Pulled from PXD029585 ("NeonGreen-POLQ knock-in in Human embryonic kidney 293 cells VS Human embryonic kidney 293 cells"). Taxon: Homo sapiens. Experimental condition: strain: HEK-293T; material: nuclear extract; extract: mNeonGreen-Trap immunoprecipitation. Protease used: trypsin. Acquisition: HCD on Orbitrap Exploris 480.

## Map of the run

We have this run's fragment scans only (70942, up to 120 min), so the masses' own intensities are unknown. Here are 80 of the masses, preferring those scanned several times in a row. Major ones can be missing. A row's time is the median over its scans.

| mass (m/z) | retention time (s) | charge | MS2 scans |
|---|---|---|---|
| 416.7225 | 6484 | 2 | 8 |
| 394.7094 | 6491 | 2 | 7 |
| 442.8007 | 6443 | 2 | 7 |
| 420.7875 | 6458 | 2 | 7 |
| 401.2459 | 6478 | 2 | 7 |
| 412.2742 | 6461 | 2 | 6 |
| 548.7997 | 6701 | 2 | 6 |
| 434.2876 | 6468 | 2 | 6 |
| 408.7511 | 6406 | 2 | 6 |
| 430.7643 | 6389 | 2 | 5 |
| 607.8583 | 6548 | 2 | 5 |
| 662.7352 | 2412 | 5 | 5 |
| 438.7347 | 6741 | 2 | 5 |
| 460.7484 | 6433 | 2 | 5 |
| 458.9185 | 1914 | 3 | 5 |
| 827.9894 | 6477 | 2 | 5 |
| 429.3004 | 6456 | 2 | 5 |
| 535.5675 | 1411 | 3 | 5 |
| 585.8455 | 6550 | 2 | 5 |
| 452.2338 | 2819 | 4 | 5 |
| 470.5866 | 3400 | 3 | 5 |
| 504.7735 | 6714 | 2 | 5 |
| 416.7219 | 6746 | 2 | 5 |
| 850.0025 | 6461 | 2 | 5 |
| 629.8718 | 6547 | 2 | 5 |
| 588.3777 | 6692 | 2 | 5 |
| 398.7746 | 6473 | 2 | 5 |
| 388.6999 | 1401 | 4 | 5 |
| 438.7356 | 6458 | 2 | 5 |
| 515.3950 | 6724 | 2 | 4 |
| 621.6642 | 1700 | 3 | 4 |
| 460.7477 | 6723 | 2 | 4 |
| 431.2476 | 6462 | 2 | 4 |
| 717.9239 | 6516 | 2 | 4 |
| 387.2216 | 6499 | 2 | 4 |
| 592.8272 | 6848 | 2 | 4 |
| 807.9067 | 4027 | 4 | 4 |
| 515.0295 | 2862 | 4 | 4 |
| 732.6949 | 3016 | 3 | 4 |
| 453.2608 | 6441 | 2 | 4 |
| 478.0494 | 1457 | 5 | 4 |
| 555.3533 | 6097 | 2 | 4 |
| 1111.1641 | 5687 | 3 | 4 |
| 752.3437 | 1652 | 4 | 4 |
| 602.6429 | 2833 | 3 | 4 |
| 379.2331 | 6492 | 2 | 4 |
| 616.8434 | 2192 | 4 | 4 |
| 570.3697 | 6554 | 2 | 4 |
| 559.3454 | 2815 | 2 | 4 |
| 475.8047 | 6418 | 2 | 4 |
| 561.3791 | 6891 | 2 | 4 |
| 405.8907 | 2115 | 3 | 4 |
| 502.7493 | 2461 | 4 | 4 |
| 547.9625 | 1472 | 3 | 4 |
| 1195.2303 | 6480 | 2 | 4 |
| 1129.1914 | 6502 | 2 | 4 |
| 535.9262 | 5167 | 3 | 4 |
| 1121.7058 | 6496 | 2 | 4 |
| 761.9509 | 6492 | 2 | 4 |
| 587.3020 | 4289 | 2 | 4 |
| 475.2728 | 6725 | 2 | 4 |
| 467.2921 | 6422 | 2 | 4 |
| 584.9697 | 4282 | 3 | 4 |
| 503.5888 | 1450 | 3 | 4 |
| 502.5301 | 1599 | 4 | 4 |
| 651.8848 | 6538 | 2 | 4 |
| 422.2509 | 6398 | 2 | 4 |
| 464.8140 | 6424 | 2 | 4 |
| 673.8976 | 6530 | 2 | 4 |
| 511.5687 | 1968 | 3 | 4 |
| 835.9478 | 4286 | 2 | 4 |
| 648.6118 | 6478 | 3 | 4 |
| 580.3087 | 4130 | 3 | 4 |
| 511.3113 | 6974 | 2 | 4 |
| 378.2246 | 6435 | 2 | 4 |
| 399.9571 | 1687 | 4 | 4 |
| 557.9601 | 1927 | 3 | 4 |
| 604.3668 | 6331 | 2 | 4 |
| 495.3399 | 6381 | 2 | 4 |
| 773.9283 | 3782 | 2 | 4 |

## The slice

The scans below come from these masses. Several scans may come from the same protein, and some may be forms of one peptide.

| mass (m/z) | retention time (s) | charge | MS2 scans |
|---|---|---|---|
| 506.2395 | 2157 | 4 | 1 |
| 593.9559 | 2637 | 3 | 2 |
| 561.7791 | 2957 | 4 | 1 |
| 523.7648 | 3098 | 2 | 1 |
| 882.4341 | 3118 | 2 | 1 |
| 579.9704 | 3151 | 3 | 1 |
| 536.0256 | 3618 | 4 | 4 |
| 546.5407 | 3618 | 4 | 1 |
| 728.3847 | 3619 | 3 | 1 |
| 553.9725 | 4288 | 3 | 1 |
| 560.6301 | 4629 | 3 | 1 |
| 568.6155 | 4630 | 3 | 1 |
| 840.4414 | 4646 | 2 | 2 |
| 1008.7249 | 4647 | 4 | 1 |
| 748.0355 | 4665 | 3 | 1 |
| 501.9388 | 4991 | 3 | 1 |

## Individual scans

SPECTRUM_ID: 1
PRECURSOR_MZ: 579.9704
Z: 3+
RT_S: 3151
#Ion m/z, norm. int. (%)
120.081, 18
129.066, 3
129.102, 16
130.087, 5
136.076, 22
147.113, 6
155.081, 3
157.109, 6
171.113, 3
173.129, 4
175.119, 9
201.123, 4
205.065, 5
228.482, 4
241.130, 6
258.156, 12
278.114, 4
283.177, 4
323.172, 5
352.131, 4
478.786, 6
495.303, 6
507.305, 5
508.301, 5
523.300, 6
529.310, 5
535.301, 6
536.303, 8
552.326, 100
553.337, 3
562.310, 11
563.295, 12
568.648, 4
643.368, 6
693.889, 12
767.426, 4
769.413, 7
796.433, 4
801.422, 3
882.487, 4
Sequences that fit:
1) M[Oxidation]GFTEVTPVTGASLRR, probable, 90%
Source protein: Double-stranded RNA-specific adenosine deaminase (ADAR, P55265)
Fragment ions: 175.119 = y1 | 478.786 = y9++ | 529.310 = y10++ | 643.368 = y12++ | 693.889 = y13++ | 767.426 = y14++ | 205.065 = b2 | 352.131 = b3 | 157.109 = y1-H2O | 120.081 = imm(F)

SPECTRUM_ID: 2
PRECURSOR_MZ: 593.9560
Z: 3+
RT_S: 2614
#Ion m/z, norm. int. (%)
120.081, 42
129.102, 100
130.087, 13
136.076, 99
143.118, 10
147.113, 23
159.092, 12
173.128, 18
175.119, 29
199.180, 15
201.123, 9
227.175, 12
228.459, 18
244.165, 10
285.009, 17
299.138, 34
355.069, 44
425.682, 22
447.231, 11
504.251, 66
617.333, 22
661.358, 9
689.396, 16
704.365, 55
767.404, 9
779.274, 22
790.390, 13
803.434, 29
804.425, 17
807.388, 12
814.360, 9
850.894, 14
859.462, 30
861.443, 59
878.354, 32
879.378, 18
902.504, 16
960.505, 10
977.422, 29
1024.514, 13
Sequences that fit:
1) KDSEDM[Oxidation]GVVVSLGTGNR, secure, 99%
Source protein: Double-stranded RNA-specific adenosine deaminase (ADAR, P55265)
Fragment ions: 175.119 = y1 | 447.231 = y4 | 504.251 = y5 | 617.333 = y6 | 704.365 = y7 | 803.434 = y8 | 902.504 = y9 | 878.354 = b8 | 977.422 = b9 | 814.360 = b8-CH4SO

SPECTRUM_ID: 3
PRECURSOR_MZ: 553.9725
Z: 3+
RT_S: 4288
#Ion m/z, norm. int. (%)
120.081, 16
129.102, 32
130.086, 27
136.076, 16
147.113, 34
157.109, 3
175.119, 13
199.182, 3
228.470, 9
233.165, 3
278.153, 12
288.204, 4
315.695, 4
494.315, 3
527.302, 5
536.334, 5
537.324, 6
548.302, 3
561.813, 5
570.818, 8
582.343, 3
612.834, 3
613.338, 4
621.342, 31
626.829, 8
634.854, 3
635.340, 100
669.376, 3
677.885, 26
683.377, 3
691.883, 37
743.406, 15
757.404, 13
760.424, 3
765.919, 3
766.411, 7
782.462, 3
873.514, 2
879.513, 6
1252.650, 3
Sequences that fit:
1) RGFIRFLYSELMK, secure, 99%
Source protein: Double-stranded RNA-specific adenosine deaminase (ADAR, P55265)
Fragment ions: 147.113 = y1 | 278.153 = y2 | 315.695 = b5++ | 527.302 = b8++ | 570.818 = b9++ | 635.340 = b10++ | 691.883 = b11++ | 757.404 = b12++ | 129.102 = y1-H2O | 130.086 = y1-NH3 | 743.406 = y12-H2O++ | 760.424 = b6-NH3 | 873.514 = b7-NH3 | 561.813 = b9-H2O++ | 1252.650 = b10-NH3 | 626.829 = b10-NH3++ | 548.302 = parent-NH3+++ | 120.081 = imm(F) | 136.076 = imm(Y)

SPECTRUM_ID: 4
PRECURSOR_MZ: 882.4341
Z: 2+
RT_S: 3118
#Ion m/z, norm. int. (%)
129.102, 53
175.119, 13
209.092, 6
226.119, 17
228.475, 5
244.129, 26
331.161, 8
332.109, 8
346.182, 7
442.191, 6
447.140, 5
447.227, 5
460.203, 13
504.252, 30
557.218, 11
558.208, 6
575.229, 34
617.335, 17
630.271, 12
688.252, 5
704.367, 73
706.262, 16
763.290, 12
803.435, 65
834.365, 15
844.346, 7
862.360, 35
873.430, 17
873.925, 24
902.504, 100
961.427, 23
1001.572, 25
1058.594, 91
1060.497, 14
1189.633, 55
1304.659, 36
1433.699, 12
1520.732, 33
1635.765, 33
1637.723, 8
Compared with scan 2, this peptide measures about 15.99 Da lighter. The peaks in common include scan 2's y1, y4, y5, y6, y7, y8 and y9. Moved by the same mass: that scan's b8 to 862.360, b9 to 961.427.
Sequences that fit:
1) KDSEDMGVVVSLGTGNR, secure, 99%
Source protein: Double-stranded RNA-specific adenosine deaminase (ADAR, P55265)
Fragment ions: 175.119 = y1 | 346.182 = y3 | 447.227 = y4 | 504.252 = y5 | 617.335 = y6 | 704.367 = y7 | 803.435 = y8 | 902.504 = y9 | 1001.572 = y10 | 1058.594 = y11 | 1189.633 = y12 | 1304.659 = y13 | 1433.699 = y14 | 1520.732 = y15 | 1635.765 = y16 | 244.129 = b2 | 331.161 = b3 | 460.203 = b4 | 575.229 = b5 | 763.290 = b7 | 862.360 = b8 | 961.427 = b9 | 1060.497 = b10 | 226.119 = b2-H2O | 442.191 = b4-H2O | 557.218 = b5-H2O | 558.208 = b5-NH3 | 844.346 = b8-H2O | 834.365 = a8 | 873.430 = parent-H2O++ | 873.925 = parent-NH3++ | 332.109 = internal-DSE

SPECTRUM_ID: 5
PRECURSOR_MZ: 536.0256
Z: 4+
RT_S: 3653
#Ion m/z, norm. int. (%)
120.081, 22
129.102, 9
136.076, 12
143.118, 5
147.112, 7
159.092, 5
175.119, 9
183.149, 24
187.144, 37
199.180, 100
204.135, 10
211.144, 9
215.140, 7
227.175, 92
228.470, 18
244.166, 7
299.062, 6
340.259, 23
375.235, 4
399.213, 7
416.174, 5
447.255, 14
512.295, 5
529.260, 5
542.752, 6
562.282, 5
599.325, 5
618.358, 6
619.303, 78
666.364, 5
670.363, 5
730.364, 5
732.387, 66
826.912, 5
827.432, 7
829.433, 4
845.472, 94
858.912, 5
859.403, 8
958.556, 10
Sequences that fit:
1) TLPLTGSTFHDQIAM[Oxidation]LSHR, probable, 90%
Source protein: Double-stranded RNA-specific adenosine deaminase (ADAR, P55265)
Fragment ions: 175.119 = y1 | 399.213 = y3 | 512.295 = y4 | 730.364 = y6 | 858.912 = y15++ | 215.140 = b2 | 826.912 = y15-CH4SO++ | 187.144 = a2 | 120.081 = imm(F)

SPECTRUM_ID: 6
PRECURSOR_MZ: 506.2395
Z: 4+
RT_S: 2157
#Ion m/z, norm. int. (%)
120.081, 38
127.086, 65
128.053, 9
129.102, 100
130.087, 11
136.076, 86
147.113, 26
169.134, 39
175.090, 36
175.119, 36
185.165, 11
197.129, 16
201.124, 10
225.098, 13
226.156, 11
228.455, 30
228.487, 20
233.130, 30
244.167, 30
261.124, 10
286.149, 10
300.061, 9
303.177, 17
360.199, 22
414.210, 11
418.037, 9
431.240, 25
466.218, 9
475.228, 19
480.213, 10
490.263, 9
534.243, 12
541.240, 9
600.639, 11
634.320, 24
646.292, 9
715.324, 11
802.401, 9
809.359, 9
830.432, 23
Sequences that fit:
1) AMESTESRHYPVFENPK, probable, 90%
Source protein: Double-stranded RNA-specific adenosine deaminase (ADAR, P55265)
Fragment ions: 147.113 = y1 | 244.167 = y2 | 634.320 = y5 | 830.432 = y7 | 802.401 = y13++ | 129.102 = y1-H2O | 130.087 = y1-NH3 | 226.156 = y2-H2O | 175.090 = a2 | 120.081 = imm(F) | 136.076 = imm(Y)

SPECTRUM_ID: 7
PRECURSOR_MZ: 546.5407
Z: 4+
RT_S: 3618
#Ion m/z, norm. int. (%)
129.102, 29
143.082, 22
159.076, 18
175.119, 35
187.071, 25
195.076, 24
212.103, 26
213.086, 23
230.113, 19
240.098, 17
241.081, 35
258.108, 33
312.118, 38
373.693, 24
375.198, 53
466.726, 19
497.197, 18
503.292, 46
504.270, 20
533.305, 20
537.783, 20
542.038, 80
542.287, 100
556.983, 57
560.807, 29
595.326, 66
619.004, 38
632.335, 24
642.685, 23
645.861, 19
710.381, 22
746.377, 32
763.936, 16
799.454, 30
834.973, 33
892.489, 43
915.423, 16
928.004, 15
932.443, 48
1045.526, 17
Sequences that fit:
1) QEAADAALRVLIGENEKAER, secure, 99%
Source protein: Double-stranded RNA-specific adenosine deaminase (ADAR, P55265)
Fragment ions: 175.119 = y1 | 375.198 = y3 | 503.292 = y4 | 632.335 = y5 | 746.377 = y6 | 373.693 = y6++ | 932.443 = y8 | 466.726 = y8++ | 1045.526 = y9 | 763.936 = y13++ | 799.454 = y14++ | 533.305 = y14+++ | 834.973 = y15++ | 556.983 = y15+++ | 892.489 = y16++ | 595.326 = y16+++ | 928.004 = y17++ | 619.004 = y17+++ | 642.685 = y18+++ | 258.108 = b2 | 915.423 = y8-NH3 | 240.098 = b2-H2O | 241.081 = b2-NH3 | 312.118 = b3-NH3 | 497.197 = b5-H2O | 504.270 = b10-H2O++ | 560.807 = b11-H2O++ | 645.861 = b13-H2O++ | 710.381 = b14-H2O++ | 230.113 = a2 | 542.038 = parent-H2O++++ | 542.287 = parent-NH3++++ | 143.082 = internal-AA | 159.076 = internal-AD-CO | 187.071 = internal-AD

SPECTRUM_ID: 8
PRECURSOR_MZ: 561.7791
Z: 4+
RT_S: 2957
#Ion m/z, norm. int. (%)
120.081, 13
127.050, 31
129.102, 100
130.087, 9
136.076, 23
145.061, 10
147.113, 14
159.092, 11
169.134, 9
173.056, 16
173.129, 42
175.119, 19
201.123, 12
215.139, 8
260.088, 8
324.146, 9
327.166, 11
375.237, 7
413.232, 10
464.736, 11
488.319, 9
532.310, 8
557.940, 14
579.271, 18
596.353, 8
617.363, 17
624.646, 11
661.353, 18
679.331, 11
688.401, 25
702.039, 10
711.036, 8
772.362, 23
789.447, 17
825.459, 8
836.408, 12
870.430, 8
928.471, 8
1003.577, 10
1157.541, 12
Sequences that fit:
1) GDSLSLKGETVNDCHAEIISR, secure, 99%
Source protein: Double-stranded RNA-specific adenosine deaminase (ADAR, P55265)
Fragment ions: 175.119 = y1 | 375.237 = y3 | 488.319 = y4 | 617.363 = y5 | 688.401 = y6 | 825.459 = y7 | 413.232 = y7++ | 928.471 = y8 | 464.736 = y8++ | 1157.541 = y10 | 579.271 = y10++ | 679.331 = y12++ | 772.362 = y14++ | 836.408 = y15++ | 557.940 = y15+++ | 624.646 = y17+++ | 173.056 = b2 | 260.088 = b3 | 870.430 = b9-NH3 | 145.061 = a2 | 173.129 = internal-SL-CO | 201.123 = internal-SL

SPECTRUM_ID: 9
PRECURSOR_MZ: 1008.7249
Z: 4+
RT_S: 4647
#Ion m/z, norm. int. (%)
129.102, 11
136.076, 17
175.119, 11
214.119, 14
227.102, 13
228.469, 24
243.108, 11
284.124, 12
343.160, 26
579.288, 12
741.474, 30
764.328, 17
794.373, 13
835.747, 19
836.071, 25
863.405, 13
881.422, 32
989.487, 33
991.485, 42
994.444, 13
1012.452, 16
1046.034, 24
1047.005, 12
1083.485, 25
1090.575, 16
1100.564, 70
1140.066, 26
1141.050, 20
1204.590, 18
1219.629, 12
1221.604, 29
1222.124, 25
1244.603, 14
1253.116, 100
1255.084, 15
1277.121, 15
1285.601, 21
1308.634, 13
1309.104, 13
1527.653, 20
Sequences that fit:
1) ALHGEATNSMASDNQPEGMISESLDNLESMMPNKVRK, probable, 90%
Source protein: Double-stranded RNA-specific adenosine deaminase (ADAR, P55265)
Fragment ions: 741.474 = y6 | 1090.575 = y9 | 1219.629 = y10 | 989.487 = y17++ | 1046.034 = y18++ | 1140.066 = y20++ | 1204.590 = y21++ | 1253.116 = y22++ | 835.747 = y22+++ | 579.288 = b6 | 794.373 = b8 | 881.422 = b9 | 1012.452 = b10 | 1083.485 = b11 | 1527.653 = b15 | 764.328 = b15++ | 129.102 = y1-H2O | 1244.603 = y22-NH3++ | 1308.634 = y23-NH3++ | 863.405 = b9-H2O | 994.444 = b10-H2O | 227.102 = internal-PE | 243.108 = internal-NQ | 284.124 = internal-PEG | 343.160 = internal-LDN

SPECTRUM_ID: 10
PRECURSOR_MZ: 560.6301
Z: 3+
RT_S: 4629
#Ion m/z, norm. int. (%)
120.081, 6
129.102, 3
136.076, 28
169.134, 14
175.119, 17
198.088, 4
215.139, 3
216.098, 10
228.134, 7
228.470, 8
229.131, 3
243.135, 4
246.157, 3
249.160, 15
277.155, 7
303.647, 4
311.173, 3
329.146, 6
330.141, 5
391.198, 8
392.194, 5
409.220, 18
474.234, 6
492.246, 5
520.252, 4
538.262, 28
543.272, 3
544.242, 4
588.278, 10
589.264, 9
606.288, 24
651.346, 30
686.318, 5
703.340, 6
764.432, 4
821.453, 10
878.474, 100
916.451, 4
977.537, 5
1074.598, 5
Sequences that fit:
1) YLNTNPVGGLLEYAR, secure, 99%
Source protein: Double-stranded RNA-specific adenosine deaminase (ADAR, P55265)
Fragment ions: 175.119 = y1 | 246.157 = y2 | 409.220 = y3 | 538.262 = y4 | 651.346 = y5 | 764.432 = y6 | 821.453 = y7 | 878.474 = y8 | 977.537 = y9 | 1074.598 = y10 | 277.155 = b2 | 391.198 = b3 | 492.246 = b4 | 606.288 = b5 | 703.340 = b6 | 916.451 = b9 | 229.131 = y2-NH3 | 392.194 = y3-NH3 | 520.252 = y4-H2O | 474.234 = b4-H2O | 588.278 = b5-H2O | 589.264 = b5-NH3 | 686.318 = b6-NH3 | 249.160 = a2 | 198.088 = internal-NT-H2O | 215.139 = internal-LE-CO | 216.098 = internal-NT | 228.134 = internal-LN | 243.135 = internal-LE | 311.173 = internal-NPV | 330.141 = internal-NTN | 136.076 = imm(Y)

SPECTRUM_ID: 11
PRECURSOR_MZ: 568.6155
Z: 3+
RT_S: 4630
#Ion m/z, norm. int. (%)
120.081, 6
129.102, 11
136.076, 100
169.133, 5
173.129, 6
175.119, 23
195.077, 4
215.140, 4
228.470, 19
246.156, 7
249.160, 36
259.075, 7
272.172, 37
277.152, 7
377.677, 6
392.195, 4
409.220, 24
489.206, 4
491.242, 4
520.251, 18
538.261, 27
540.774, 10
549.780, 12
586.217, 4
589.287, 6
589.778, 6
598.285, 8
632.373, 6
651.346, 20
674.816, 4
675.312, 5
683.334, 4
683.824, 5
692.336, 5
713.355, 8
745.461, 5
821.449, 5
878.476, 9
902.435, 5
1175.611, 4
Sequences that fit: no confident match

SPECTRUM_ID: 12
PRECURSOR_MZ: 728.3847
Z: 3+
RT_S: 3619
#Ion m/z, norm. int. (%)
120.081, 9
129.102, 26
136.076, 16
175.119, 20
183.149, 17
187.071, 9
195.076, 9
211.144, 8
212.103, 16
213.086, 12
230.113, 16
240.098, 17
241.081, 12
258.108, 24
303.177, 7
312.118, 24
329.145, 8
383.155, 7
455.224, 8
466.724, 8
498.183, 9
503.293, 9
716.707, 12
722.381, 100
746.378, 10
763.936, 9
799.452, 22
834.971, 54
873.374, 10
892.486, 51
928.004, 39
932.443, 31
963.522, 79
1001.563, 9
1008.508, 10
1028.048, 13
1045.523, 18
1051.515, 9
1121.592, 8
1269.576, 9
Same neutral mass as scan 7, in a different charge state and at about the same time. The peaks in common include that scan's y8, y8++, y9, y13++, y14++, y15++, y16++ and y17++.
Sequences that fit:
1) QEAADAALRVLIGENEKAER, secure, 99%
Source protein: Double-stranded RNA-specific adenosine deaminase (ADAR, P55265)
Fragment ions: 175.119 = y1 | 503.293 = y4 | 746.378 = y6 | 932.443 = y8 | 466.724 = y8++ | 1045.523 = y9 | 763.936 = y13++ | 799.452 = y14++ | 834.971 = y15++ | 892.486 = y16++ | 928.004 = y17++ | 963.522 = y18++ | 1028.048 = y19++ | 258.108 = b2 | 329.145 = b3 | 240.098 = b2-H2O | 241.081 = b2-NH3 | 312.118 = b3-NH3 | 383.155 = b4-NH3 | 498.183 = b5-NH3 | 455.224 = b9-NH3++ | 1008.508 = b10-NH3 | 1121.592 = b11-NH3 | 230.113 = a2 | 722.381 = parent-H2O+++ | 187.071 = internal-AD

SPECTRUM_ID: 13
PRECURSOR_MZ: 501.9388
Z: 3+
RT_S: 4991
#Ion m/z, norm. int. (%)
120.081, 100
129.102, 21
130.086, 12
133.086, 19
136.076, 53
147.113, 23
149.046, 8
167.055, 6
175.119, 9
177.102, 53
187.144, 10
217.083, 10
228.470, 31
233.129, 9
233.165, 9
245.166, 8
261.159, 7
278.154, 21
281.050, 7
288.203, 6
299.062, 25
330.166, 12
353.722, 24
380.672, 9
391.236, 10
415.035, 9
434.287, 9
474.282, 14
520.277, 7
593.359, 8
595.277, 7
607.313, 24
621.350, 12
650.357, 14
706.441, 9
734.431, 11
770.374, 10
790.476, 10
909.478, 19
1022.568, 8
Sequences that fit:
1) GFIRFLYSELMK, secure, 99%
Source protein: Double-stranded RNA-specific adenosine deaminase (ADAR, P55265)
Fragment ions: 147.113 = y1 | 278.154 = y2 | 391.236 = y3 | 520.277 = y4 | 607.313 = y5 | 770.374 = y6 | 650.357 = y10++ | 474.282 = b4 | 621.350 = b5 | 734.431 = b6 | 129.102 = y1-H2O | 130.086 = y1-NH3 | 177.102 = a2 | 593.359 = a5 | 706.441 = a6 | 217.083 = internal-SE | 233.165 = internal-FI-CO | 261.159 = internal-FI | 330.166 = internal-SEL | 120.081 = imm(F) | 136.076 = imm(Y)

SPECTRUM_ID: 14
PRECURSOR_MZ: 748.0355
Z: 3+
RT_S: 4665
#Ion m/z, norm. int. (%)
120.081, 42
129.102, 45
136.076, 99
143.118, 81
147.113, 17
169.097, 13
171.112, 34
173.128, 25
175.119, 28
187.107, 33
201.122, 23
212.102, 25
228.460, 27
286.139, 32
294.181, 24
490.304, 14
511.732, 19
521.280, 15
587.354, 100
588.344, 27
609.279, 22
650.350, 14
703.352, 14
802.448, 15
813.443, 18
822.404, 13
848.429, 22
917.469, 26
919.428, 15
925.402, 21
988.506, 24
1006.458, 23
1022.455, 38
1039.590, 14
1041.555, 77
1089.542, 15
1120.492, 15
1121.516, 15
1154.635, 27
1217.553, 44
Sequences that fit:
1) TVSFHLYISTAPCGDGALFDK, probable, 90%
Source protein: Double-stranded RNA-specific adenosine deaminase (ADAR, P55265)
Fragment ions: 147.113 = y1 | 650.350 = y6 | 822.404 = y8 | 925.402 = y9 | 1022.455 = y10 | 511.732 = y10++ | 201.122 = b2 | 848.429 = b7 | 129.102 = y1-H2O | 173.128 = a2 | 120.081 = imm(F) | 136.076 = imm(Y)
Further peaks fit a co-eluting peptide: VSLERLDLDLTADSQPPVFK/3 at m/z 748.40, with 187.107 = b2 | 294.181 = y2 | 490.304 = y4 | 587.354 = y5 | 802.448 = y7 | 813.443 = b7 | 917.469 = y8 | 988.506 = y9 | 1041.555 = b9 | 1154.635 = b10

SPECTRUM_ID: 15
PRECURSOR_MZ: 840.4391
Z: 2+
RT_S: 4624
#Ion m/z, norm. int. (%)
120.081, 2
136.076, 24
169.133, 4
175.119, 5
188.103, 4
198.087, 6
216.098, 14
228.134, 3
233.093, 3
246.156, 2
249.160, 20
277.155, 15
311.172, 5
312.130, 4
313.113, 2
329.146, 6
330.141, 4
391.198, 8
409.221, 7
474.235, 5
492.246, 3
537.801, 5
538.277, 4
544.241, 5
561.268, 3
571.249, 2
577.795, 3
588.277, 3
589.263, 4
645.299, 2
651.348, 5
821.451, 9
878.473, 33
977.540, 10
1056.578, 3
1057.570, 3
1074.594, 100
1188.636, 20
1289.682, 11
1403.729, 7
The same neutral mass as scan 10, in a different charge state and at about the same time. The peaks in common include scan 10's y1, y2, y3, y5, y7, y8, y9 and y10.
Sequences that fit:
1) YLNTNPVGGLLEYAR, secure, 99%
Source protein: Double-stranded RNA-specific adenosine deaminase (ADAR, P55265)
Fragment ions: 175.119 = y1 | 246.156 = y2 | 409.221 = y3 | 651.348 = y5 | 821.451 = y7 | 878.473 = y8 | 977.540 = y9 | 1074.594 = y10 | 537.801 = y10++ | 1188.636 = y11 | 1289.682 = y12 | 1403.729 = y13 | 277.155 = b2 | 391.198 = b3 | 492.246 = b4 | 1056.578 = y10-H2O | 1057.570 = y10-NH3 | 474.235 = b4-H2O | 588.277 = b5-H2O | 589.263 = b5-NH3 | 249.160 = a2 | 188.103 = internal-NT-CO | 198.087 = internal-NT-H2O | 216.098 = internal-NT | 228.134 = internal-LN | 311.172 = internal-NPV | 312.130 = internal-NTN-H2O | 330.141 = internal-NTN | 136.076 = imm(Y)

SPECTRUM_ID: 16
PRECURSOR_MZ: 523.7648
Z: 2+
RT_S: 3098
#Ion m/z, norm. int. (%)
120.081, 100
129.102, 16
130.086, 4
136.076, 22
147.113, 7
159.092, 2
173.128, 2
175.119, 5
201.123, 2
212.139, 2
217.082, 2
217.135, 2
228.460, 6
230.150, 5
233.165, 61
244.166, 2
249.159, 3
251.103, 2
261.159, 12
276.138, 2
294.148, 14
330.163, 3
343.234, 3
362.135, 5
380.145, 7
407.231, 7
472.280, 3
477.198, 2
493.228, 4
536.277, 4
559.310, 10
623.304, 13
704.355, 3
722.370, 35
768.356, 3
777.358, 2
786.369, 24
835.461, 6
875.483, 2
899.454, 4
Sequences that fit:
1) FLYSELM[Oxidation]K, secure, 99%
Source protein: Double-stranded RNA-specific adenosine deaminase (ADAR, P55265)
Fragment ions: 147.113 = y1 | 294.148 = y2 | 407.231 = y3 | 536.277 = y4 | 623.304 = y5 | 786.369 = y6 | 899.454 = y7 | 261.159 = b2 | 129.102 = y1-H2O | 130.086 = y1-NH3 | 230.150 = y2-CH4SO | 276.138 = y2-H2O | 343.234 = y3-CH4SO | 472.280 = y4-CH4SO | 559.310 = y5-CH4SO | 722.370 = y6-CH4SO | 768.356 = y6-H2O | 835.461 = y7-CH4SO | 233.165 = a2 | 217.082 = internal-SE | 251.103 = internal-YS | 330.163 = internal-SEL | 362.135 = internal-YSE-H2O | 380.145 = internal-YSE | 477.198 = internal-SELM[Oxidation] | 493.228 = internal-LYSE | 120.081 = imm(F) | 136.076 = imm(Y)

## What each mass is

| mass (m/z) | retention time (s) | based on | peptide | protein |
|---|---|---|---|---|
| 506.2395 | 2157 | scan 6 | AMESTESRHYPVFENPK | ADAR |
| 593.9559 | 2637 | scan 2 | KDSEDM[Oxidation]GVVVSLGTGNR | ADAR |
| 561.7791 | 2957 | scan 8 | GDSLSLKGETVNDCHAEIISR | ADAR |
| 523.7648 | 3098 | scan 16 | FLYSELM[Oxidation]K | ADAR |
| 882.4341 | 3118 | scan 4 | KDSEDMGVVVSLGTGNR | ADAR |
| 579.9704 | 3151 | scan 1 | M[Oxidation]GFTEVTPVTGASLRR | ADAR |
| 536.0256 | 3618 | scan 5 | TLPLTGSTFHDQIAM[Oxidation]LSHR | ADAR |
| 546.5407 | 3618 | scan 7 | QEAADAALRVLIGENEKAER | ADAR |
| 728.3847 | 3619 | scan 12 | QEAADAALRVLIGENEKAER | ADAR |
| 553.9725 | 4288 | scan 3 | RGFIRFLYSELMK | ADAR |
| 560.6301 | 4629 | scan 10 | YLNTNPVGGLLEYAR | ADAR |
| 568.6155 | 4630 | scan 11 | unknown | - |
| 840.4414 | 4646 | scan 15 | YLNTNPVGGLLEYAR | ADAR |
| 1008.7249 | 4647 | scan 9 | ALHGEATNSMASDNQPEGMISESLDNLESMMPNKVRK | ADAR |
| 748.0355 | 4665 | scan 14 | TVSFHLYISTAPCGDGALFDK | ADAR |
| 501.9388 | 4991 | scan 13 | GFIRFLYSELMK | ADAR |

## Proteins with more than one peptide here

- Scans 1, 2, 3, 4, 5, 6, 7, 8, 9, 10, 12, 13, 14, 15 and 16: 12 peptides of Double-stranded RNA-specific adenosine deaminase (ADAR, P55265). These scans cover residues 679-715, 722-736, 782-817, 832-850, 876-892, 896-929, 954-974 and 980-996 of its 1226 residues.